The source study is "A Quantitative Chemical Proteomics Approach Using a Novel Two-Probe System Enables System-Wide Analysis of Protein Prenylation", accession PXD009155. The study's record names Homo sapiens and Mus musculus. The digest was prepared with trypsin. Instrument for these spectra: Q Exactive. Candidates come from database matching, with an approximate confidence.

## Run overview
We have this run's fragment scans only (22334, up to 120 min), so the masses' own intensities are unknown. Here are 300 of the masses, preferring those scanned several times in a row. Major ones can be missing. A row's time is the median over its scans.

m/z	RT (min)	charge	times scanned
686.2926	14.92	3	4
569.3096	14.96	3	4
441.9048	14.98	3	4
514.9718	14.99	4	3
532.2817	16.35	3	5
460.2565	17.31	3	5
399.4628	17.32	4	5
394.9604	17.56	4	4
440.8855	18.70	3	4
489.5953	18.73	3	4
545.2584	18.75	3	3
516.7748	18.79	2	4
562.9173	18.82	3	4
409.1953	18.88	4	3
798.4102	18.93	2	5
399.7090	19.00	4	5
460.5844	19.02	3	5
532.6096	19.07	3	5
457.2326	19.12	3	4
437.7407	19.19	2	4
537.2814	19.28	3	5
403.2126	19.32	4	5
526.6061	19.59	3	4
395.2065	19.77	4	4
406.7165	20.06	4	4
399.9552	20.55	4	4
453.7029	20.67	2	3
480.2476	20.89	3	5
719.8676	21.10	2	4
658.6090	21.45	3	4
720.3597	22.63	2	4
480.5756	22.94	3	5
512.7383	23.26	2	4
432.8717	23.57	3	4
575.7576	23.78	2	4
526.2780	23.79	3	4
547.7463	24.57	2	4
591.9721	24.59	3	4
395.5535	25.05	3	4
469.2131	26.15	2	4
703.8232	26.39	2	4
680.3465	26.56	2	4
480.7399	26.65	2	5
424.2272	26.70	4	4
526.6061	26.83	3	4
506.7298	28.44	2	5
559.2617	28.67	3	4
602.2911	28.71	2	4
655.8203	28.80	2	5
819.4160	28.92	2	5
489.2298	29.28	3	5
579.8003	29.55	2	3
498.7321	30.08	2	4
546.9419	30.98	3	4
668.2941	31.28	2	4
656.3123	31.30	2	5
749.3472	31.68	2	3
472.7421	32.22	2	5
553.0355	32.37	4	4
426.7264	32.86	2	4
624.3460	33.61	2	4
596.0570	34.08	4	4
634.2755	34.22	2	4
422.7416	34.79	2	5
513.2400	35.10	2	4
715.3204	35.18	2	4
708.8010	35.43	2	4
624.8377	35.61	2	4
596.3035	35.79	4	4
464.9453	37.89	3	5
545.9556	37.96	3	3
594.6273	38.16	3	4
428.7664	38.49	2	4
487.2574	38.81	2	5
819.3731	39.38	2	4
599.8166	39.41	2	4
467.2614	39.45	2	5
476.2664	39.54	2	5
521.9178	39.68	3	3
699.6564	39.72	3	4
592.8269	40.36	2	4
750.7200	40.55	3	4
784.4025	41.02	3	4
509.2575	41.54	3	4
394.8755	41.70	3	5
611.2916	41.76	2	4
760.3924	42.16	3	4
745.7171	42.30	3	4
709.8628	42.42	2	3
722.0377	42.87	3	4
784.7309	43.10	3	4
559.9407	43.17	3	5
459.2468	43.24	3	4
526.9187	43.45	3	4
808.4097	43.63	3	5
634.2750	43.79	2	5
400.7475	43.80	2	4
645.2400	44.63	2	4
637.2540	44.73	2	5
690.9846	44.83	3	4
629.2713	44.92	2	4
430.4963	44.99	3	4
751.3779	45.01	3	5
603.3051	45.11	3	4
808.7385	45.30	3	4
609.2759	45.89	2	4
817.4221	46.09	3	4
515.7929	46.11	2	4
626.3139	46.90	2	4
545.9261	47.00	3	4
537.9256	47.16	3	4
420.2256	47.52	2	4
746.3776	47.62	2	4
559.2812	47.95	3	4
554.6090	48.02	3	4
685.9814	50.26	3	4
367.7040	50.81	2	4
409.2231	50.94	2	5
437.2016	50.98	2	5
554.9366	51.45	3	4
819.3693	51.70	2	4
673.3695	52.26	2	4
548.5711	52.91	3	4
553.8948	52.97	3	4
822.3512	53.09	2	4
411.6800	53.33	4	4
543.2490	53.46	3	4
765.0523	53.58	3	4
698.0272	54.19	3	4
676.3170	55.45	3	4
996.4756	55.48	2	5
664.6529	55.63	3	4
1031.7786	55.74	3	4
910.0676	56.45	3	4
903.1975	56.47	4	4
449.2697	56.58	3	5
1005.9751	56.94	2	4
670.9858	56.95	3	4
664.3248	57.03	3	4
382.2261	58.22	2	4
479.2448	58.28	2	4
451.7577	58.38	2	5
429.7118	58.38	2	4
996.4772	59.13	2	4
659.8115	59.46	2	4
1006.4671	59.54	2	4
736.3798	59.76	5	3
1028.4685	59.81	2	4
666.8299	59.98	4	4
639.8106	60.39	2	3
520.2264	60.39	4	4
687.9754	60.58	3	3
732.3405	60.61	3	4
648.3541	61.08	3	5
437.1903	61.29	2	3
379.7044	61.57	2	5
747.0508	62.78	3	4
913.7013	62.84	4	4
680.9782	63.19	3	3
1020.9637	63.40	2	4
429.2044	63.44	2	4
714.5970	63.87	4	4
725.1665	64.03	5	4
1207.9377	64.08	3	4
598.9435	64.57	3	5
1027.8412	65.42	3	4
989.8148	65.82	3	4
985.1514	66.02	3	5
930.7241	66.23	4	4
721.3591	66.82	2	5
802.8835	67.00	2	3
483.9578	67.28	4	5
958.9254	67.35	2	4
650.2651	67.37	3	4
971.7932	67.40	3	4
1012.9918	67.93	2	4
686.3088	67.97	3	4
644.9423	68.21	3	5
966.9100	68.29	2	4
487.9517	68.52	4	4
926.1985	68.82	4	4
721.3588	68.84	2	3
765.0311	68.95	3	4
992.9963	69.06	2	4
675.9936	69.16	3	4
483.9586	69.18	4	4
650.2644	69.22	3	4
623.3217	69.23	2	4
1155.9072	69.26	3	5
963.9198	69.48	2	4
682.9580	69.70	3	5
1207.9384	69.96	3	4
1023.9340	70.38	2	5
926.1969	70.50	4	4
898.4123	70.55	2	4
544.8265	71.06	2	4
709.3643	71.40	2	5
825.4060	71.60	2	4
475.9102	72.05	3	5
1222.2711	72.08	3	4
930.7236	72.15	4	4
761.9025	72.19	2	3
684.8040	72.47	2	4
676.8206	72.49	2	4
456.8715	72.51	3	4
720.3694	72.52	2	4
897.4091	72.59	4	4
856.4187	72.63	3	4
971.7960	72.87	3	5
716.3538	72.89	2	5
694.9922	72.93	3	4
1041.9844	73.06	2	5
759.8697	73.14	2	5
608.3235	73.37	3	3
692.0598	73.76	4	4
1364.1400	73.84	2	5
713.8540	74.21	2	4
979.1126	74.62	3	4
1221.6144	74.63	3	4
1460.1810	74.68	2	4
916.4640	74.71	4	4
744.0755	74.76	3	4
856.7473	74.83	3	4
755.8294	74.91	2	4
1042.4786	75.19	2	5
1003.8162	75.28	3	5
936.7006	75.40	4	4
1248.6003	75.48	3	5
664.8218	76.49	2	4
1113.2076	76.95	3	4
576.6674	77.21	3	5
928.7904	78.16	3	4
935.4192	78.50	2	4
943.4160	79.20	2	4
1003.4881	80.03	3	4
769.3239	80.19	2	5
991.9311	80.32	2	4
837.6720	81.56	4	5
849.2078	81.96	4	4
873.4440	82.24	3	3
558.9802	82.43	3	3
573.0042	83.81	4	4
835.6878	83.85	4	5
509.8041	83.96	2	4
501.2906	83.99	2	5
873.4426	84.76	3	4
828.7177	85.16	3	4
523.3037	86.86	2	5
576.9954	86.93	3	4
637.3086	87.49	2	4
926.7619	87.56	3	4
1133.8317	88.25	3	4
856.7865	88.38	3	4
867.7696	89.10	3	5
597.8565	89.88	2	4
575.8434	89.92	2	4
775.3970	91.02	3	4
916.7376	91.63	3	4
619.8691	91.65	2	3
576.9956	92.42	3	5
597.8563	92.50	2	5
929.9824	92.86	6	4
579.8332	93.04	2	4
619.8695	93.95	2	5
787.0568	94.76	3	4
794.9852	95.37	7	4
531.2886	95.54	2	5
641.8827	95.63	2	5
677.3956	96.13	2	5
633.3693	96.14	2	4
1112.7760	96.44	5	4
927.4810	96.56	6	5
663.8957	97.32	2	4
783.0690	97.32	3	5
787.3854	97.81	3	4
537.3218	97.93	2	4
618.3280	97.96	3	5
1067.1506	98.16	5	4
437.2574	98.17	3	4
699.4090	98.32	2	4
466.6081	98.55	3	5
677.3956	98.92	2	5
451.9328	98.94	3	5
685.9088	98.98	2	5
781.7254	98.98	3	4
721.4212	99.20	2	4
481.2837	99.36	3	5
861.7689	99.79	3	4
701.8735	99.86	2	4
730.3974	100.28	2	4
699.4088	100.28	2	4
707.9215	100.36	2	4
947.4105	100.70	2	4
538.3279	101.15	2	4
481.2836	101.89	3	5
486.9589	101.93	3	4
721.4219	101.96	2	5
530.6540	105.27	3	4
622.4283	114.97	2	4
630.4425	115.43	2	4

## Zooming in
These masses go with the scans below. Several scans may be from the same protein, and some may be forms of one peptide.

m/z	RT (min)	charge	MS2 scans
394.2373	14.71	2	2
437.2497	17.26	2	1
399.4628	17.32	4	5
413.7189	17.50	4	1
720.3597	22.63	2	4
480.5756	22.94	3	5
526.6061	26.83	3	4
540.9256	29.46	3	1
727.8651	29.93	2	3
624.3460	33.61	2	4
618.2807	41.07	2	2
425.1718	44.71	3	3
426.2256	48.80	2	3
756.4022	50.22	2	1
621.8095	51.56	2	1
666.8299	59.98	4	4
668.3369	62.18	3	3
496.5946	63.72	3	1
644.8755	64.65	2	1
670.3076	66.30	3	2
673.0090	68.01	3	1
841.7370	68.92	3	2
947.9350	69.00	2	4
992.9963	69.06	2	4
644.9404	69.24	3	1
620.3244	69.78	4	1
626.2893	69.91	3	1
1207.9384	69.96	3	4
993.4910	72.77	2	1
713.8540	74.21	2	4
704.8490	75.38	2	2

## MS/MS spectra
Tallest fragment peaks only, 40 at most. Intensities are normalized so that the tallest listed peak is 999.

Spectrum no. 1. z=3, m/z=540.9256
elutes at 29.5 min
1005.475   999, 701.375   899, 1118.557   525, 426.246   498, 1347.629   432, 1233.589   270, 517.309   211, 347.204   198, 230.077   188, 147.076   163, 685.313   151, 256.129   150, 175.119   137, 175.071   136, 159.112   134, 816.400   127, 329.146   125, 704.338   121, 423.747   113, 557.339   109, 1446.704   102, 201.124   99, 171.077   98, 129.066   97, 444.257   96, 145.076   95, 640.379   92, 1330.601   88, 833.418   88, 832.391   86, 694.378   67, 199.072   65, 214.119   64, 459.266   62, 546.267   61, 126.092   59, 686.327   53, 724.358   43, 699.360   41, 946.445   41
Matches:
1) SSVNDIGDDWK(+57.02)ATR	0.65
2) SSVNDIGDD(+57.02)WKATR	0.10
The peaks do not settle the modification site.
From: Avidin (AVD, P02701, Gallus gallus), a common contaminant, if the peptide is right
Peak identities for the leading candidate: 147.076: a2, 175.071: b2, 175.119: y1, 214.119: internal VN, 230.077: internal ND, 256.129: b3-H2O, 329.146: internal VND, 347.204: y3, 701.375: y5-NH3, 816.400: y6-NH3, 1005.475: y8, 1118.557: y9, 1233.589: y10, 1330.601: y11-NH3, 1347.629: y11, 1446.704: y12

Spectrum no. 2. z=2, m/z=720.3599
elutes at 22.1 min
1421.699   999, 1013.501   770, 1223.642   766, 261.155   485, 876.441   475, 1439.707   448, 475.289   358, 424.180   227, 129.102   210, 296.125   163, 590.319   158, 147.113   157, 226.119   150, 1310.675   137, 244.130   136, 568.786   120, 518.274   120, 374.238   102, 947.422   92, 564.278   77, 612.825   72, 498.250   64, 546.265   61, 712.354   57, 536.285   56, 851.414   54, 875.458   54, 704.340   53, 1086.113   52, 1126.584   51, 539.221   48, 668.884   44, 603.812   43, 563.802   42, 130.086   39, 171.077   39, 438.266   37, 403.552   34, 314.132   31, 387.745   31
Matches:
1) ESPLHGTQN(+0.98)TINK	0.99
From: Avidin (AVD, P02701, Gallus gallus), a common contaminant
Peak identities: 129.102: y1-H2O, 130.086: y1-NH3, 147.113: y1, 244.130: y2-NH3, 261.155: y2, 296.125: b3-H2O, 314.132: b3, 374.238: y3, 475.289: y4, 498.250: y9-H2O²⁺, 536.285: a5, 546.265: b5-H2O, 563.802: y10²⁺, 564.278: b5, 590.319: y5, 603.812: y11-NH3²⁺, 704.340: b7-H2O, 876.441: y8, 947.422: b9-H2O, 1013.501: y9, 1126.584: y10, 1223.642: y11, 1310.675: y12, 1439.707: precursor

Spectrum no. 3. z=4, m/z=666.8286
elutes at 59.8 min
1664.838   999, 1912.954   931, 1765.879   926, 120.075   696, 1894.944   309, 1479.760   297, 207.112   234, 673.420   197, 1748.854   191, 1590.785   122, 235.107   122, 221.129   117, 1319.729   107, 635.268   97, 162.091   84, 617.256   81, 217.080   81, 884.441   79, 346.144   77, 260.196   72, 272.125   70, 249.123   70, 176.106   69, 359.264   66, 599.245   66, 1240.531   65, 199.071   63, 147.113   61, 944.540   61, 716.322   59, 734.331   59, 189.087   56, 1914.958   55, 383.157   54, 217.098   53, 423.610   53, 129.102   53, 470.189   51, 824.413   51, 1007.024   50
Matches:
1) FSESTTVFTGQC(+57.02)FIDRN(+0.98)GKEVLK	0.98
From: Avidin (AVD, P02701, Gallus gallus), a common contaminant
Peak identities: 129.102: y1-H2O, 147.113: y1, 189.087: internal ST, 199.071: internal SE-H2O, 207.112: a2, 217.080: internal SE, 217.098: b2-H2O, 221.129: internal FT-CO, 235.107: b2, 249.123: internal FT, 260.196: y2, 359.264: y3, 635.268: b6-H2O, 673.420: y6, 734.331: b7-H2O, 824.413: y14-NH3²⁺, 1319.729: y11, 1479.760: y12, 1590.785: y13-NH3, 1664.838: y14, 1748.854: y15-NH3, 1765.879: y15, 1894.944: y16-H2O, 1912.954: y16

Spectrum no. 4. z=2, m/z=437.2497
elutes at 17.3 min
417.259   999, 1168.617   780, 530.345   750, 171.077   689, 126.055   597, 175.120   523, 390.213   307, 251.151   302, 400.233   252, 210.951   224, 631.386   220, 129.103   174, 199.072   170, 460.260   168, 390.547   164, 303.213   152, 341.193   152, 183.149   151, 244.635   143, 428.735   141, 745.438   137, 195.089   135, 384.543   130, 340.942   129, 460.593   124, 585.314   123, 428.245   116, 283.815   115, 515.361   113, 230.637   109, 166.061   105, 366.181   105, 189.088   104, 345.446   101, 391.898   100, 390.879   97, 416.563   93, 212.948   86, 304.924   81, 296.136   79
Matches:
1) QNTINKR	0.99
From: Avidin (AVD, P02701, Gallus gallus), a common contaminant
Peak identities: 175.120: y1, 303.213: y2, 341.193: b6-H2O²⁺, 400.233: y3-NH3, 417.259: y3, 428.245: precursor-H2O²⁺, 428.735: precursor-NH3²⁺, 530.345: y4, 631.386: y5, 745.438: y6

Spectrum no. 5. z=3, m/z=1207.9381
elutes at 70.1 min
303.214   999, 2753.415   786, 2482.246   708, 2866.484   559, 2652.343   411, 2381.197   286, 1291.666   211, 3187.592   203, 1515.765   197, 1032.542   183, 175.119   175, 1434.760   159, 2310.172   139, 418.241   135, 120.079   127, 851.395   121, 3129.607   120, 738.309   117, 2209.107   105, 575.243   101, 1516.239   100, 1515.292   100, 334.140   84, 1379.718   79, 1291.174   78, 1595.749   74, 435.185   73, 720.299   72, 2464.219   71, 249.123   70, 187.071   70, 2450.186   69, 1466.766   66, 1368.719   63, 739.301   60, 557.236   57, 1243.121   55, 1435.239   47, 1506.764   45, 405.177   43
Matches: no reliable match

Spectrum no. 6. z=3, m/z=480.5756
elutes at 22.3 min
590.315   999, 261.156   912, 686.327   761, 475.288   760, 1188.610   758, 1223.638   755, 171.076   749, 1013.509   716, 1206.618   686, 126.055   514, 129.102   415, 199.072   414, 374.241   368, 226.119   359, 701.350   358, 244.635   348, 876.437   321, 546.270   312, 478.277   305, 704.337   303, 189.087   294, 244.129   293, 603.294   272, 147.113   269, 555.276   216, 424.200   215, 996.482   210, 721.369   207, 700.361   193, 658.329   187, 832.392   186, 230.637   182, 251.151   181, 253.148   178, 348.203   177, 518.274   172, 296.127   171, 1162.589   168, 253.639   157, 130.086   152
Same neutral mass as scan 2, in a different charge state and at about the same time. Recurring here: that scan's y1, y2, y3, y4, y5, y8, y9 and y11.
Matches:
1) ESPLHGTQN(+0.98)TINK	0.99
From: Avidin (AVD, P02701, Gallus gallus), a common contaminant
Peak identities: 129.102: y1-H2O, 130.086: y1-NH3, 147.113: y1, 189.087: a2, 199.072: b2-H2O, 244.129: y2-NH3, 251.151: internal LH, 261.156: y2, 296.127: b3-H2O, 348.203: internal PLH, 374.241: y3, 475.288: y4, 546.270: b5-H2O, 590.315: y5, 603.294: b6-H2O, 700.361: y6-H2O, 701.350: y6-NH3, 704.337: b7-H2O, 832.392: b8-H2O, 876.437: y8, 996.482: y9-NH3, 1013.509: y9, 1206.618: y11-NH3, 1223.638: y11

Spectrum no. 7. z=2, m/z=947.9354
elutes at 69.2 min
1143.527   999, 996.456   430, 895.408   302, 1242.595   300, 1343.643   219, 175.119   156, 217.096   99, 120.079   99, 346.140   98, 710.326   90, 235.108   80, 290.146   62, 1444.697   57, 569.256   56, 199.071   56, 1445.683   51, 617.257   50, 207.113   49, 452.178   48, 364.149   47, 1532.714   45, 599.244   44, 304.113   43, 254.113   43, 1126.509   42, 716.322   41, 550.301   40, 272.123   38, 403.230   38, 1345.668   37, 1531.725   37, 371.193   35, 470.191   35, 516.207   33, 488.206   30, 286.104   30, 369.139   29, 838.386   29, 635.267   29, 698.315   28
Compared with scan 3, the neutral mass is about 769.43 Da lighter. Recurring here: scan 3's b2. Moved by the same mass: scan 3's y11 to 550.301 (y4 here), y12 to 710.326 (y5 here), y14 to 895.408 (y7 here), y15 to 996.456 (y8 here), y16 to 1143.527 (y9 here).
Matches:
1) FSESTTVFTGQC(+57.02)FIDR	0.99
From: Avidin (AVD, P02701, Gallus gallus), a common contaminant
Peak identities: 120.079: imm F, 175.119: y1, 207.113: a2, 217.096: b2-H2O, 235.108: b2, 286.104: internal SES-H2O, 290.146: y2, 304.113: internal SES, 346.140: b3-H2O, 364.149: b3, 403.230: y3, 550.301: y4, 635.267: b6-H2O, 710.326: y5, 838.386: y6, 895.408: y7, 996.456: y8, 1126.509: y9-NH3, 1143.527: y9, 1242.595: y10, 1343.643: y11, 1444.697: y12, 1531.725: y13

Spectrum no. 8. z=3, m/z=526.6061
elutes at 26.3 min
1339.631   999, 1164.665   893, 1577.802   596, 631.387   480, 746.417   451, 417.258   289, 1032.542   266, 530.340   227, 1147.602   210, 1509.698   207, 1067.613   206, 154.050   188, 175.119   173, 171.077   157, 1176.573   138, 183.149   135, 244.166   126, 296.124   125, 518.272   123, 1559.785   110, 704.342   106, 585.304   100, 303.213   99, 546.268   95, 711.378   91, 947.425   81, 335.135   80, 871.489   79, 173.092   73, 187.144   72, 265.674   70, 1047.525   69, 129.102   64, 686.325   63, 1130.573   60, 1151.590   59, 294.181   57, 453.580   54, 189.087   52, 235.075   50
Matches:
1) ESPLHGTQN(-17.03)TINKR	0.40
From: Avidin (AVD, P02701, Gallus gallus), a common contaminant, if the peptide is right
Peak identities: 175.119: y1, 189.087: a2, 265.674: y4²⁺, 296.124: b3-H2O, 303.213: y2, 417.258: y3, 530.340: y4, 546.268: b5-H2O, 631.387: y5, 704.342: b7-H2O, 711.378: y6-NH3, 947.425: b9, 1151.590: y10, 1577.802: precursor

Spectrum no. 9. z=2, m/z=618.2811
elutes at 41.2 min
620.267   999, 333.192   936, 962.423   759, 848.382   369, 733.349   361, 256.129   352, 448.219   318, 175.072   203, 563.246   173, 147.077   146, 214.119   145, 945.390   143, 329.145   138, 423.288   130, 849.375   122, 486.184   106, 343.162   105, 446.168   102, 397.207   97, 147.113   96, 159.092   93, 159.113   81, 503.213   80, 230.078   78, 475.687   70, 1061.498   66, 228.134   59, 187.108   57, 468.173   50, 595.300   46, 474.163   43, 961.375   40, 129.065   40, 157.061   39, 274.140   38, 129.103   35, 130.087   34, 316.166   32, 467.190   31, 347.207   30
Matches:
1) SSVNDIGDDWK	0.99
From: Avidin (AVD, P02701, Gallus gallus), a common contaminant
Peak identities: 129.103: y1-H2O, 130.087: y1-NH3, 147.077: a2, 147.113: y1, 157.061: b2-H2O, 159.092: imm W, 159.113: internal SV-CO, 175.072: b2, 187.108: internal SV, 214.119: internal VN, 230.078: internal ND, 256.129: b3-H2O, 274.140: b3, 316.166: y2-NH3, 329.145: internal VND, 333.192: y2, 343.162: internal NDI, 448.219: y3, 474.163: internal GDDW, 486.184: b5-NH3, 503.213: b5, 563.246: y4, 620.267: y5, 733.349: y6, 848.382: y7, 945.390: y8-NH3, 962.423: y8, 1061.498: y9

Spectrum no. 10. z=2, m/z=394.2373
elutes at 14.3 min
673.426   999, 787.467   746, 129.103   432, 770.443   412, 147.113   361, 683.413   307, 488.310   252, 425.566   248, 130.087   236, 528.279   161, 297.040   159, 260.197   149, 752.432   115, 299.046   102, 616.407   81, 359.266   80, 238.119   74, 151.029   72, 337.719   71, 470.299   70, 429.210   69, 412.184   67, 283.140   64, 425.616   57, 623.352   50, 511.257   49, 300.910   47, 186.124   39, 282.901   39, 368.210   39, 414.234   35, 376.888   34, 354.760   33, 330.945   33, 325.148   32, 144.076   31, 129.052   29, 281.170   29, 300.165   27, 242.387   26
Relative to scan 3, the neutral mass is about 1876.83 Da lighter. Recurring here: that scan's y1, y2, y3 and y6.
Matches:
1) NGKEVLK	0.99
From: Avidin (AVD, P02701, Gallus gallus), a common contaminant
Peak identities: 129.103: y1-H2O, 130.087: y1-NH3, 144.076: a2, 147.113: y1, 186.124: internal GK, 260.197: y2, 283.140: b3-NH3, 300.165: b3, 359.266: y3, 412.184: b4-NH3, 414.234: internal GKEV, 429.210: b4, 470.299: y4-H2O, 488.310: y4, 511.257: b5-NH3, 528.279: b5, 616.407: y5, 623.352: b6-H2O, 673.426: y6, 787.467: precursor

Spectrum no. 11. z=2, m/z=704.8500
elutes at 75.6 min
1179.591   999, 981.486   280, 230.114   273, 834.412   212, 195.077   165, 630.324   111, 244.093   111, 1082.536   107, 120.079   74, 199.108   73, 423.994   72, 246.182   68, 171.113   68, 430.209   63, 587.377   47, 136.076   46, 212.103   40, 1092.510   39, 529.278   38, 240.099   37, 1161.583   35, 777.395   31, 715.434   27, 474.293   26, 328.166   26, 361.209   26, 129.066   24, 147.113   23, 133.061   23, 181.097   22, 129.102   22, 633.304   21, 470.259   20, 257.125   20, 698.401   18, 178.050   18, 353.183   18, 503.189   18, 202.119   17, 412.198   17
Matches:
1) TQPTFGFTVN(-17.03)WK	0.75
From: Avidin (AVD, P02701, Gallus gallus), a common contaminant, if the peptide is right
Peak identities: 120.079: imm F, 129.102: y1-H2O, 147.113: y1, 171.113: internal PT-CO, 181.097: internal PT-H2O, 199.108: internal PT, 202.119: a2, 212.103: b2-H2O, 230.114: b2, 412.198: y3-H2O, 430.209: y3, 529.278: y4, 630.324: y5, 777.395: y6, 834.412: y7, 981.486: y8, 1082.536: y9, 1161.583: y10-H2O, 1179.591: y10

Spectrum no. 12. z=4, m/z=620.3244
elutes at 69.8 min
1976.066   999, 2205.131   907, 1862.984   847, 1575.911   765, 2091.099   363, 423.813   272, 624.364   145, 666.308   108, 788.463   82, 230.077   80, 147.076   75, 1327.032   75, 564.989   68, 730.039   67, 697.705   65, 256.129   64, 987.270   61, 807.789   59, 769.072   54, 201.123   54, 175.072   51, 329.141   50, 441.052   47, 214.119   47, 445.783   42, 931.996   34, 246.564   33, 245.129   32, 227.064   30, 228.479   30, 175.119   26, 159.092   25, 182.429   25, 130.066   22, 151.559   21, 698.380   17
Matches:
1) SSVNDIGDDWK(+14.02)ATRVGINIFTR	0.35
From: Avidin (AVD, P02701, Gallus gallus), a common contaminant, if the peptide is right
Peak identities: 147.076: a2, 159.092: imm W, 175.072: b2, 175.119: y1, 214.119: internal VN, 230.077: internal ND, 256.129: b3-H2O, 624.364: y11²⁺, 697.705: y18³⁺, 788.463: y13²⁺, 931.996: y16²⁺, 1575.911: y13, 1862.984: y16, 1976.066: y17, 2091.099: y18, 2205.131: y19

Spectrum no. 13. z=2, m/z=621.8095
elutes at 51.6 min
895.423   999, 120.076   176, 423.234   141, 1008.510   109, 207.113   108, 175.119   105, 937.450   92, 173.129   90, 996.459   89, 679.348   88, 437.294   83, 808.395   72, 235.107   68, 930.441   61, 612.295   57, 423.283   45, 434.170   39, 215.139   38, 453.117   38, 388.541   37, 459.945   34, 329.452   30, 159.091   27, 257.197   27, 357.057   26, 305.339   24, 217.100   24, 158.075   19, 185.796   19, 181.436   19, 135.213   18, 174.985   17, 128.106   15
Matches:
1) FSISENNYIR	0.99
From: Putative pre-mRNA-splicing factor ATP-dependent RNA helicase DHX32 (DHX32, Q7L7V1)
Peak identities: 175.119: y1, 207.113: a2, 217.100: b2-H2O, 235.107: b2, 679.348: y5, 808.395: y6, 895.423: y7, 1008.510: y8

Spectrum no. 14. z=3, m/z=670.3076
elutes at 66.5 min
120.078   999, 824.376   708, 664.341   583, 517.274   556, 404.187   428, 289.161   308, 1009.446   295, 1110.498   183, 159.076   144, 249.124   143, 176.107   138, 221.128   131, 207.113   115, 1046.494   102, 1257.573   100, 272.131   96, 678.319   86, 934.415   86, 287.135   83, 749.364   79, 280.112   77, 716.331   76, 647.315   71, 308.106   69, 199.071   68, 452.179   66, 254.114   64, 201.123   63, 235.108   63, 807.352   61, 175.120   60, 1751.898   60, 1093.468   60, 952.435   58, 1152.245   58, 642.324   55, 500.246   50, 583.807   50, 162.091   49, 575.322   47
Against scan 7, this peptide measures about 114.04 Da heavier. The peaks in common include scan 7's b2. Shifted by that mass: scan 7's y1 to 289.161 (y2 here), y2 to 404.187 (y3 here), y3 to 517.274 (y4 here), y4 to 664.341 (y5 here), y5 to 824.376 (y6 here).
Matches:
1) FSESTTVFTGQC(+57.02)FIDRN	0.99
From: Avidin (AVD, P02701, Gallus gallus), a common contaminant
Peak identities: 159.076: internal TG, 201.123: internal TV, 207.113: a2, 221.128: internal FT-CO, 235.108: b2, 249.124: internal FT, 272.131: y2-NH3, 280.112: internal C(+57.02)F-CO, 287.135: internal TGQ, 289.161: y2, 308.106: internal C(+57.02)F, 404.187: y3, 500.246: y4-NH3, 517.274: y4, 647.315: y5-NH3, 664.341: y5, 807.352: y6-NH3, 824.376: y6, 934.415: y7-H2O, 952.435: y7, 1009.446: y8, 1093.468: y9-NH3, 1110.498: y9, 1257.573: y10

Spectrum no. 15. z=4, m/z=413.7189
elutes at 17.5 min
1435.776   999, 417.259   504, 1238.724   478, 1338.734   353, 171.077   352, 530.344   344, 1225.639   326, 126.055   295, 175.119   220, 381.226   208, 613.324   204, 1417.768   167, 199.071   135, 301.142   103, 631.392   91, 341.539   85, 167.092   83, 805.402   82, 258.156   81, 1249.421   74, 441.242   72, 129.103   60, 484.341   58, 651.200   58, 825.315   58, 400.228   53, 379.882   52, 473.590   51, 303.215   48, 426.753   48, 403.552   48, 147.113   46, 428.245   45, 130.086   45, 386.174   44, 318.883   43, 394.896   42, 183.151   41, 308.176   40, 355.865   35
Relative to scan 4, this peptide measures about 778.36 Da heavier. Recurring here: scan 4's y1, y2, y3, y4 and y5.
Matches:
1) ESPLH(+57.02)GTQNTINKR	0.70
From: Avidin (AVD, P02701, Gallus gallus), a common contaminant, if the peptide is right
Peak identities: 175.119: y1, 199.071: b2-H2O, 303.215: y2, 400.228: y3-NH3, 417.259: y3, 428.245: y7-H2O²⁺, 530.344: y4, 613.324: y10²⁺, 631.392: y5, 1225.639: y10, 1338.734: y11, 1417.768: y12-H2O, 1435.776: y12

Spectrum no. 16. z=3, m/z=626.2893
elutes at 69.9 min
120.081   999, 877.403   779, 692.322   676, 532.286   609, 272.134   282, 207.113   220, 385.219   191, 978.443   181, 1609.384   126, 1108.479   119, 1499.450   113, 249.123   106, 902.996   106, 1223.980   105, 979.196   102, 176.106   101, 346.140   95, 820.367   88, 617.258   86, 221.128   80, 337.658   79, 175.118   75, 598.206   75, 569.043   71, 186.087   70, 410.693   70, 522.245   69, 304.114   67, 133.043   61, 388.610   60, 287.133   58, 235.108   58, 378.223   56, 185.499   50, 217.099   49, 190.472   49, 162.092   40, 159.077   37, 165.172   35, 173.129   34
Against scan 7, the neutral mass is about 18.01 Da lighter. Recurring here: scan 7's b2 and y1. Moved by the same mass: that scan's y2 to 272.134, y3 to 385.219, y4 to 532.286, y5 to 692.322, y6 to 820.367.
Matches:
1) FSESTTVFTGQC(+57.02)FID(-18.01)R	0.90
From: Avidin (AVD, P02701, Gallus gallus), a common contaminant
Peak identities: 120.081: imm F, 133.043: imm C(cam), 159.077: internal TG, 175.118: y1, 186.087: internal GQ, 207.113: a2, 217.099: b2-H2O, 221.128: internal FT-CO, 235.108: b2, 249.123: internal FT, 272.134: y2, 287.133: internal TGQ, 304.114: internal SES, 337.658: y5-H2O²⁺, 346.140: b3-H2O, 385.219: y3, 410.693: y6²⁺, 532.286: y4, 692.322: y5, 820.367: y6, 877.403: y7, 978.443: y8, 1108.479: y9-NH3

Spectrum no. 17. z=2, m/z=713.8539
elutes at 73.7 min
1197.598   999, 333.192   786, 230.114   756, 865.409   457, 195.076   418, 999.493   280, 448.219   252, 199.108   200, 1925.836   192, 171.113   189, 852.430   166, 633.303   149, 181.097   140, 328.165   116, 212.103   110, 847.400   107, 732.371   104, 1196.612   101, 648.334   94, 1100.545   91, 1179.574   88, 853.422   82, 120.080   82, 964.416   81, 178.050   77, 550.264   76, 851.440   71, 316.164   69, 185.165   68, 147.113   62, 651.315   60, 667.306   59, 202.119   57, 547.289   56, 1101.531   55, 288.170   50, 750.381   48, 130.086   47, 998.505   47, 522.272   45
Matches:
1) TQPTFGFTVN(+0.98)WK	0.99
From: Avidin (AVD, P02701, Gallus gallus), a common contaminant
Peak identities: 120.080: imm F, 130.086: y1-NH3, 147.113: y1, 171.113: internal PT-CO, 181.097: internal PT-H2O, 199.108: internal PT, 202.119: a2, 212.103: b2-H2O, 230.114: b2, 316.164: y2-NH3, 333.192: y2, 448.219: y3, 547.289: y4, 550.264: internal PTFGF, 648.334: y5, 651.315: internal PTFGFT, 852.430: y7, 999.493: y8, 1100.545: y9, 1179.574: y10-H2O, 1197.598: y10

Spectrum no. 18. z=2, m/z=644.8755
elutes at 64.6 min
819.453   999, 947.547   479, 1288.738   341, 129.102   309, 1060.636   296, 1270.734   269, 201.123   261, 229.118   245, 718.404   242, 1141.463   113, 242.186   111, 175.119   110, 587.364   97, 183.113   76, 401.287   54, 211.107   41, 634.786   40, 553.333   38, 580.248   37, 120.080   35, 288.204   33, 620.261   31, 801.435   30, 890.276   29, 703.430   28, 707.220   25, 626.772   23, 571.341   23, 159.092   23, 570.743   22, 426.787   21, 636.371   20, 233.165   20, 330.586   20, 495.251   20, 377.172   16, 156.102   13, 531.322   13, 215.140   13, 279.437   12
Matches:
1) EVLKTMWLLR	0.99
From: Avidin (AVD, P02701, Gallus gallus), a common contaminant
Peak identities: 159.092: imm W, 175.119: y1, 201.123: a2, 211.107: b2-H2O, 229.118: b2, 242.186: internal LK, 288.204: y2, 401.287: y3, 553.333: b5-H2O, 571.341: b5, 587.364: y4, 636.371: precursor-NH3²⁺, 718.404: y5, 801.435: y6-H2O, 819.453: y6, 947.547: y7, 1060.636: y8, 1288.738: precursor

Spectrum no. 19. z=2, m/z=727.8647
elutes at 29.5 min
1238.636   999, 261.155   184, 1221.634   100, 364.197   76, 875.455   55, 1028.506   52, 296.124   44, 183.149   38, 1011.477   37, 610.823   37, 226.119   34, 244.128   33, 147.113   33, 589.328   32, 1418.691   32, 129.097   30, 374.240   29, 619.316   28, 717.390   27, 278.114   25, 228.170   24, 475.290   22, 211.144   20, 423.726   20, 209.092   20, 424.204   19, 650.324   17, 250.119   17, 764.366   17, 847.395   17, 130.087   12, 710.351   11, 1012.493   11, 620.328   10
Relative to scan 2, the neutral mass is about 15.01 Da heavier. Shared peaks include scan 2's y1, y2, y3 and y4. Shifted by that mass: scan 2's y9 to 1028.506, y11 to 1238.636.
Matches:
1) ESPLH(+15.99)GTQNTINK	0.75
From: Avidin (AVD, P02701, Gallus gallus), a common contaminant, if the peptide is right
Peak identities: 130.087: y1-NH3, 147.113: y1, 183.149: internal PL-CO, 211.144: internal PL, 244.128: y2-NH3, 261.155: y2, 296.124: b3-H2O, 364.197: internal PLH(+15.99), 374.240: y3, 475.290: y4, 589.328: y5, 610.823: y11-H2O²⁺, 650.324: internal PLH(+15.99)GTQ, 717.390: y6, 875.455: y8, 1011.477: y9-NH3, 1028.506: y9, 1221.634: y11-NH3, 1238.636: y11

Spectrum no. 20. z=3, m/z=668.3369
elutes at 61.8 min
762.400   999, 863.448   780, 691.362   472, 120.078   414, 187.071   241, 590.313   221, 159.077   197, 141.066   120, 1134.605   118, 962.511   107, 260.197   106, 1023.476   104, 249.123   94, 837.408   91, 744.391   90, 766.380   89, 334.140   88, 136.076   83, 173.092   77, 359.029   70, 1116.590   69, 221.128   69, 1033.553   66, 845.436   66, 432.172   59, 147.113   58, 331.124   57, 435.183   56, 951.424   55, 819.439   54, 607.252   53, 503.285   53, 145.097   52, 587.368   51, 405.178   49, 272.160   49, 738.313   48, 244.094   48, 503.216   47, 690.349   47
Matches:
1) GEFTGTYITAVTATSNEIK	0.99
From: Avidin (AVD, P02701, Gallus gallus), a common contaminant
Peak identities: 136.076: imm Y, 145.097: internal TA-CO, 147.113: y1, 159.077: a2, 173.092: internal TA, 187.071: b2, 221.128: internal FT-CO, 244.094: internal NE, 249.123: internal FT, 260.197: y2, 272.160: internal TAV, 331.124: internal SNE, 334.140: b3, 432.172: internal TSNE, 435.183: b4, 503.285: y4, 590.313: y5, 691.362: y6, 738.313: b7-H2O, 744.391: y7-H2O, 762.400: y7, 845.436: y8-H2O, 863.448: y8, 962.511: y9, 1023.476: b10-H2O, 1033.553: y10, 1116.590: y11-H2O, 1134.605: y11

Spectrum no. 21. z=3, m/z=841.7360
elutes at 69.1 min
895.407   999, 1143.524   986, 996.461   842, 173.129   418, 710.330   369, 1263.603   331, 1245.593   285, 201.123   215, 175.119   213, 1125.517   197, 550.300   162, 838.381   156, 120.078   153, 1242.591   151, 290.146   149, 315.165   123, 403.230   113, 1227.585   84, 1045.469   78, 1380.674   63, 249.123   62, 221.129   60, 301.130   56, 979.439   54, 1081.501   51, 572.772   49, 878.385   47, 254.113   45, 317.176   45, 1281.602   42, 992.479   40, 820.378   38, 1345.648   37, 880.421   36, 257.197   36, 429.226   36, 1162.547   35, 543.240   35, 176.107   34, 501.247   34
Compared with scan 7, this peptide measures about 628.33 Da heavier. The peaks in common include that scan's y3, y4, y5, y6, y7, y8, y9 and y10. Moved by the same mass: scan 7's b3 to 992.479 (b8 here).
Matches:
1) TVNWKFSESTTVFTGQC(+57.02)FIDR	0.99
From: Avidin (AVD, P02701, Gallus gallus), a common contaminant
Peak identities: 173.129: a2, 175.119: y1, 201.123: b2, 221.129: internal FT-CO, 249.123: internal FT, 290.146: y2, 301.130: internal NW, 315.165: b3, 403.230: y3, 429.226: internal NWK, 501.247: b4, 550.300: y4, 710.330: y5, 820.378: y6-H2O, 838.381: y6, 878.385: y7-NH3, 895.407: y7, 979.439: y8-NH3, 992.479: b8, 996.461: y8, 1125.517: y9-H2O, 1143.524: y9, 1162.547: b10-H2O, 1242.591: y10, 1263.603: b11-H2O, 1281.602: b11, 1380.674: b12

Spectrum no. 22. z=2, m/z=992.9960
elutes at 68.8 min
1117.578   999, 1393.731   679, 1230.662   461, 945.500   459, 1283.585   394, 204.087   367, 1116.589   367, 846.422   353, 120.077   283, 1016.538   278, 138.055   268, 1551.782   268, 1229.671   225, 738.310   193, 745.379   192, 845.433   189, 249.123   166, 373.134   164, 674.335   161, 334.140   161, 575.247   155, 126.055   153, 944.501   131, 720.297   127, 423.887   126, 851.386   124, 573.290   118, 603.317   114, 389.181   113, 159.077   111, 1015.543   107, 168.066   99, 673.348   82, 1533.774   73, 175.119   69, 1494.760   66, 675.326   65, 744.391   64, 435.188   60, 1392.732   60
Matches:
1) GEFTGTYITAVTAT(-18.01)SNEIK	0.45
2) GEFTGTYITAVTATS(-18.01)NEIK	0.25
3) GEFTGTYITAVTATSNE(-18.01)IK	0.15
The peaks do not settle the modification site.
From: Avidin (AVD, P02701, Gallus gallus), a common contaminant
Peak identities for the leading candidate: 159.077: a2, 334.140: b3, 435.188: b4, 573.290: y5-NH3, 575.247: b6-H2O, 673.348: y6, 738.310: b7-H2O, 744.391: y7, 845.433: y8, 851.386: b8-H2O, 944.501: y9, 1015.543: y10, 1116.589: y11, 1229.671: y12, 1392.732: y13, 1533.774: y15-NH3

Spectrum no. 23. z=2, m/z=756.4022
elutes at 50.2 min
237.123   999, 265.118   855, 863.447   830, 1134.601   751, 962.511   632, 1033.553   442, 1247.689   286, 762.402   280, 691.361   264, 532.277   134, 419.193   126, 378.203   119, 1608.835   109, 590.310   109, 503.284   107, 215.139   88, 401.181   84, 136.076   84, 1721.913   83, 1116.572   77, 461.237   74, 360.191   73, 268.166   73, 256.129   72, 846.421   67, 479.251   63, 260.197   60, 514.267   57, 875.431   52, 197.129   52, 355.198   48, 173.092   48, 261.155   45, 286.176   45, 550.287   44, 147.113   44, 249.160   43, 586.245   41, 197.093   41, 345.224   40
Relative to scan 20, this peptide measures about 491.20 Da lighter. Recurring here: scan 20's y4, y5, y6, y7, y8, y9, y10 and y11.
Matches:
1) TYITAVTATSNEIK	0.99
From: Avidin (AVD, P02701, Gallus gallus), a common contaminant
Peak identities: 136.076: imm Y, 147.113: y1, 173.092: internal TA, 197.129: internal IT-H2O, 215.139: internal IT, 237.123: a2, 260.197: y2, 265.118: b2, 268.166: internal ITA-H2O, 286.176: internal ITA, 360.191: b3-H2O, 378.203: b3, 461.237: b4-H2O, 479.251: b4, 503.284: y4, 532.277: b5-H2O, 550.287: b5, 590.310: y5, 691.361: y6, 762.402: y7, 846.421: y8-NH3, 863.447: y8, 962.511: y9, 1033.553: y10, 1134.601: y11, 1247.689: y12

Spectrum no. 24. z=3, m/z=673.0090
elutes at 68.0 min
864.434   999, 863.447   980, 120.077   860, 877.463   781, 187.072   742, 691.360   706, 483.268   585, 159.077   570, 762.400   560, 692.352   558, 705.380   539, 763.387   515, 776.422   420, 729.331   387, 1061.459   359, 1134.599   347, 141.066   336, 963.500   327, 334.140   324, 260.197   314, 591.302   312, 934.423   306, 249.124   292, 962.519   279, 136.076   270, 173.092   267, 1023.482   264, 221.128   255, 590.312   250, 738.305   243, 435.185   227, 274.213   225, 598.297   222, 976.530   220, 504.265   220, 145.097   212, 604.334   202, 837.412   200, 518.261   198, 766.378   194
Relative to scan 20, the neutral mass is about 14.02 Da heavier. Shared peaks include scan 20's b2, b3, b4 and y2. Shifted by that mass: scan 20's y5 to 604.334, y6 to 705.380, y7 to 776.422, y8 to 877.463, y9 to 976.530.
Matches:
1) GEFTGTYITAVTATSNE(+14.02)IK	0.60
2) GEFTGTYITAVTATSNEIK(+14.02)	0.15
The peaks do not settle the modification site.
From: Avidin (AVD, P02701, Gallus gallus), a common contaminant, if the peptide is right
Peak identities for the leading candidate: 136.076: imm Y, 159.077: a2, 187.072: b2, 260.197: y2, 334.140: b3, 435.185: b4, 604.334: y5, 705.380: y6, 738.305: b7-H2O, 776.422: y7, 877.463: y8, 976.530: y9, 1023.482: b10-H2O

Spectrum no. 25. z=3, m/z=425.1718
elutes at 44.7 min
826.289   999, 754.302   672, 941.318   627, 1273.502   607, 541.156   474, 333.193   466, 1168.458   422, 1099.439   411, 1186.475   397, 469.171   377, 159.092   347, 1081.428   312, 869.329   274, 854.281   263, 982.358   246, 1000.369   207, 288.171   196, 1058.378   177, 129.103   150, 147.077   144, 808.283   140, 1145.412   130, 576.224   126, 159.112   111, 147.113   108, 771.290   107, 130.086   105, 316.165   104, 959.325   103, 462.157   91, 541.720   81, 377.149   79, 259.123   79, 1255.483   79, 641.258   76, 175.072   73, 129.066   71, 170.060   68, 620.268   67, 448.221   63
Against scan 9, this peptide measures about 37.95 Da heavier. The peaks in common include scan 9's b2, y1, y2, y3 and y5. Shifted by that mass: scan 9's b5 to 541.156, y8 to 1000.369, y9 to 1099.439.
Matches:
1) SSVNDIGDDWK + a calcium ion in place of two protons (+37.947 Da) (site open)	0.90
From: Avidin (AVD, P02701, Gallus gallus), a common contaminant
Peak identities: 129.103: y1-H2O, 130.086: y1-NH3, 147.077: a2, 147.113: y1, 159.092: imm W, 175.072: b2, 316.165: y2-NH3, 333.193: y2, 448.221: y3, 541.156: b5, 620.268: y5, 808.283: b8-H2O, 826.289: b8, 941.318: b9, 982.358: y8-H2O, 1000.369: y8, 1081.428: y9-H2O, 1099.439: y9, 1168.458: y10-H2O, 1186.475: y10, 1273.502: precursor

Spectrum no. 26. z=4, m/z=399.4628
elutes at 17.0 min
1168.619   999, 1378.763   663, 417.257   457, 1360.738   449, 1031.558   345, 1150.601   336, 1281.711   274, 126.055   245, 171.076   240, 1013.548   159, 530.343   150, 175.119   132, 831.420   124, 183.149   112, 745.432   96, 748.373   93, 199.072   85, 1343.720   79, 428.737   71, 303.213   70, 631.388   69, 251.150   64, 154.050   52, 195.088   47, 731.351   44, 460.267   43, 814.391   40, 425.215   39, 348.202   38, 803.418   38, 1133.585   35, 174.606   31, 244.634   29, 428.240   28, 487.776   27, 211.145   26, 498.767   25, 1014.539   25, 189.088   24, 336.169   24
Compared with scan 4, the neutral mass is about 721.34 Da heavier. Recurring here: that scan's y1, y2, y3, y4, y5 and y6.
Matches:
1) ESPLHGTQNTINKR	0.99
From: Avidin (AVD, P02701, Gallus gallus), a common contaminant
Peak identities: 175.119: y1, 183.149: internal PL-CO, 189.088: a2, 195.088: internal HG, 199.072: b2-H2O, 211.145: internal PL, 251.150: internal LH, 303.213: y2, 348.202: internal PLH, 417.257: y3, 428.240: y7-H2O²⁺, 428.737: y7-NH3²⁺, 487.776: y8²⁺, 530.343: y4, 631.388: y5, 745.432: y6, 1013.548: y9-H2O, 1014.539: y9-NH3, 1031.558: y9, 1150.601: y10-H2O, 1168.619: y10, 1281.711: y11, 1360.738: y12-H2O, 1378.763: y12

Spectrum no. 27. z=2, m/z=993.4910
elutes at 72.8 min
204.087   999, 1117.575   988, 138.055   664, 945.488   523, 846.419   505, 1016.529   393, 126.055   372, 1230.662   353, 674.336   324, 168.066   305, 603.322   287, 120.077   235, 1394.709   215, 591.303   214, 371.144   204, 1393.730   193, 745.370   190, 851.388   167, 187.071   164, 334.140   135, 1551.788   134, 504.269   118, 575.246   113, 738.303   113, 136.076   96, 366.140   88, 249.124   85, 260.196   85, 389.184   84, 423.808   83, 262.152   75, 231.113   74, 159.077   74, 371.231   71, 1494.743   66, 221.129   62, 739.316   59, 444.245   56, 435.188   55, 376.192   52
Relative to scan 20, this peptide measures about 17.02 Da lighter. The peaks in common include that scan's b2, b3, b4 and y2. Moved by the same mass: that scan's y6 to 674.336, y7 to 745.370, y8 to 846.419, y9 to 945.488, y10 to 1016.529.
Matches:
1) GEFTGTYITAVTATSN(-17.03)EIK	0.70
From: Avidin (AVD, P02701, Gallus gallus), a common contaminant, if the peptide is right
Peak identities: 136.076: imm Y, 159.077: a2, 187.071: b2, 221.129: internal FT-CO, 231.113: internal FT-H2O, 249.124: internal FT, 260.196: y2, 334.140: b3, 371.231: y3-H2O, 435.188: b4, 575.246: b6-H2O, 674.336: y6, 738.303: b7-H2O, 745.370: y7, 846.419: y8, 851.388: b8-H2O, 945.488: y9, 1016.529: y10, 1117.575: y11, 1230.662: y12, 1393.730: y13, 1551.788: y15

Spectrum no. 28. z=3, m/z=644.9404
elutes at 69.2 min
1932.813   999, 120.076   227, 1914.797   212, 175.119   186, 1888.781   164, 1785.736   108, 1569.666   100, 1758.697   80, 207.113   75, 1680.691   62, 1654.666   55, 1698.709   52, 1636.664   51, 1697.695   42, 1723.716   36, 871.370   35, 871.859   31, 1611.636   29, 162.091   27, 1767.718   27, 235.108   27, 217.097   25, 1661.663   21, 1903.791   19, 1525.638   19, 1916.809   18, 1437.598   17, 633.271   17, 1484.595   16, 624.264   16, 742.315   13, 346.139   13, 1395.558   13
Matches: unidentified

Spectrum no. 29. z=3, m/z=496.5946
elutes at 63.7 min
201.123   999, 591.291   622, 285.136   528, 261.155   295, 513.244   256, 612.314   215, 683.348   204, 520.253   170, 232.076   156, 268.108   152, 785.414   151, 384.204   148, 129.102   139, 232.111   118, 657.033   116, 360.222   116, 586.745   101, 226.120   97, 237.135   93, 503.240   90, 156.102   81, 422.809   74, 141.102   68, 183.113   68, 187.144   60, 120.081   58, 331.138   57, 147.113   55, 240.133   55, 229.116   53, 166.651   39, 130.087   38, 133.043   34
Matches:
1) DIFHVATLAC(+57.02)VNK	0.99
From: Rho-related GTP-binding protein RhoE (RND3, P61587)
Peak identities: 120.081: imm F, 129.102: y1-H2O, 130.087: y1-NH3, 133.043: imm C(cam), 147.113: y1, 201.123: a2, 229.116: b2, 232.076: internal AC(+57.02), 237.135: internal HV, 261.155: y2, 285.136: internal FH, 360.222: y3, 384.204: internal FHV, 513.244: b4, 520.253: y4, 591.291: y5, 612.314: b5, 683.348: b6

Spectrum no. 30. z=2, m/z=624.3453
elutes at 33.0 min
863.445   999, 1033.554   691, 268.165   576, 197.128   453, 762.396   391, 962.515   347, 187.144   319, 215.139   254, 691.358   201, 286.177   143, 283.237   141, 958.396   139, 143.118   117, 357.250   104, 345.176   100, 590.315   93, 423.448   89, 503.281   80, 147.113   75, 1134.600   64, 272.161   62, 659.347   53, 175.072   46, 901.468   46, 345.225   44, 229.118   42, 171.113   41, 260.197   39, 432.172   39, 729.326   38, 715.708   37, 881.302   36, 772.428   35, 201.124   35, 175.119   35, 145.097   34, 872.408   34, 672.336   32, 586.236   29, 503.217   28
Against scan 23, the neutral mass is about 264.11 Da lighter. Shared peaks include that scan's y4, y5, y6, y7, y8, y9, y10 and y11. Moved by the same mass: scan 23's b4 to 215.139 (b2 here), b5 to 286.177 (b3 here).
Matches:
1) ITAVTATSNEIK	0.99
From: Avidin (AVD, P02701, Gallus gallus), a common contaminant
Peak identities: 143.118: internal AV-CO, 147.113: y1, 171.113: internal AV, 187.144: a2, 197.128: b2-H2O, 201.124: internal VT, 215.139: b2, 260.197: y2, 268.165: b3-H2O, 272.161: internal TAV, 286.177: b3, 432.172: internal TSNE, 503.281: y4, 590.315: y5, 691.358: y6, 762.396: y7, 863.445: y8, 962.515: y9, 1033.554: y10, 1134.600: y11

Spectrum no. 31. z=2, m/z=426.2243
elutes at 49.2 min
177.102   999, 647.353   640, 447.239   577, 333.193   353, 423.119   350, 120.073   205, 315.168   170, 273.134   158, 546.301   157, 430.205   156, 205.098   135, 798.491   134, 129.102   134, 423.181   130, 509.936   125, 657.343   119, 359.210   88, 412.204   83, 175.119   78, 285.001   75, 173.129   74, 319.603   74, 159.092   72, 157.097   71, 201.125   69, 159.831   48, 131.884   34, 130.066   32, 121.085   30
Matches:
1) GFTVNWK	0.98
From: Avidin (AVD, P02701, Gallus gallus), a common contaminant
Peak identities: 129.102: y1-H2O, 159.092: imm W, 173.129: internal TV-CO, 177.102: a2, 201.125: internal TV, 205.098: b2, 315.168: internal TVN, 333.193: y2, 430.205: y3-NH3, 447.239: y3, 546.301: y4, 647.353: y5

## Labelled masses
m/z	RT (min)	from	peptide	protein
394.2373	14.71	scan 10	NGKEVLK	AVD of Gallus gallus, a contaminant
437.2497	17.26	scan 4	QNTINKR	AVD of Gallus gallus, a contaminant
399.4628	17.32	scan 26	ESPLHGTQNTINKR	AVD of Gallus gallus, a contaminant
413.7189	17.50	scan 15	ESPLH(+57.02)GTQNTINKR (uncertain)	AVD of Gallus gallus, a contaminant, if the peptide is right
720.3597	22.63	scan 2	ESPLHGTQN(+0.98)TINK	AVD of Gallus gallus, a contaminant
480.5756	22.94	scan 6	ESPLHGTQN(+0.98)TINK	AVD of Gallus gallus, a contaminant
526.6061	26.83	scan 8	ESPLHGTQN(-17.03)TINKR (only a guess)	AVD of Gallus gallus, a contaminant, if the peptide is right
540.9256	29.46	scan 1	SSVNDIGDDWK(+57.02)ATR (uncertain)	AVD of Gallus gallus, a contaminant, if the peptide is right
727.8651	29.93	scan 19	ESPLH(+15.99)GTQNTINK (uncertain)	AVD of Gallus gallus, a contaminant, if the peptide is right
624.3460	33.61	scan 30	ITAVTATSNEIK	AVD of Gallus gallus, a contaminant
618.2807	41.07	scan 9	SSVNDIGDDWK	AVD of Gallus gallus, a contaminant
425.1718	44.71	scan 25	SSVNDIGDDWK, carrying a calcium ion in place of two protons (+37.947 Da) at an undetermined site	AVD of Gallus gallus, a contaminant
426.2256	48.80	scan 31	GFTVNWK	AVD of Gallus gallus, a contaminant
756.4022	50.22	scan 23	TYITAVTATSNEIK	AVD of Gallus gallus, a contaminant
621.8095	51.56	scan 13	FSISENNYIR	DHX32
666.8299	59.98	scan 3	FSESTTVFTGQC(+57.02)FIDRN(+0.98)GKEVLK	AVD of Gallus gallus, a contaminant
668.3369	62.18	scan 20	GEFTGTYITAVTATSNEIK	AVD of Gallus gallus, a contaminant
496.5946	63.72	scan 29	DIFHVATLAC(+57.02)VNK	RND3
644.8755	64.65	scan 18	EVLKTMWLLR	AVD of Gallus gallus, a contaminant
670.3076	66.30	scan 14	FSESTTVFTGQC(+57.02)FIDRN	AVD of Gallus gallus, a contaminant
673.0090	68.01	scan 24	GEFTGTYITAVTATSNE(+14.02)IK (uncertain)	AVD of Gallus gallus, a contaminant, if the peptide is right
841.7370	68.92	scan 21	TVNWKFSESTTVFTGQC(+57.02)FIDR	AVD of Gallus gallus, a contaminant
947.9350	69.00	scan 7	FSESTTVFTGQC(+57.02)FIDR	AVD of Gallus gallus, a contaminant
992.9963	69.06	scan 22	GEFTGTYITAVTAT(-18.01)SNEIK (site uncertain)	AVD of Gallus gallus, a contaminant
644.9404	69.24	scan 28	unlabelled	-
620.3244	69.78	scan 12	SSVNDIGDDWK(+14.02)ATRVGINIFTR (only a guess)	AVD of Gallus gallus, a contaminant, if the peptide is right
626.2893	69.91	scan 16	FSESTTVFTGQC(+57.02)FID(-18.01)R	AVD of Gallus gallus, a contaminant
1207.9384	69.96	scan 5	unlabelled	-
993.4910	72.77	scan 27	GEFTGTYITAVTATSN(-17.03)EIK (uncertain)	AVD of Gallus gallus, a contaminant, if the peptide is right
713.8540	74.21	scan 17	TQPTFGFTVN(+0.98)WK	AVD of Gallus gallus, a contaminant
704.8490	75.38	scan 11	TQPTFGFTVN(-17.03)WK (uncertain)	AVD of Gallus gallus, a contaminant, if the peptide is right

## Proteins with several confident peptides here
- Scans 2, 3, 4, 6, 7, 9, 10, 14, 16, 17, 18, 20, 21, 22, 23, 25, 26, 30 and 31: 15 peptides of Avidin (AVD, P02701, Gallus gallus), a common contaminant. These scans cover residues 51-135 of its 152 residues. Scans 1, 8, 11, 12, 15, 19, 24 and 27 may belong here too.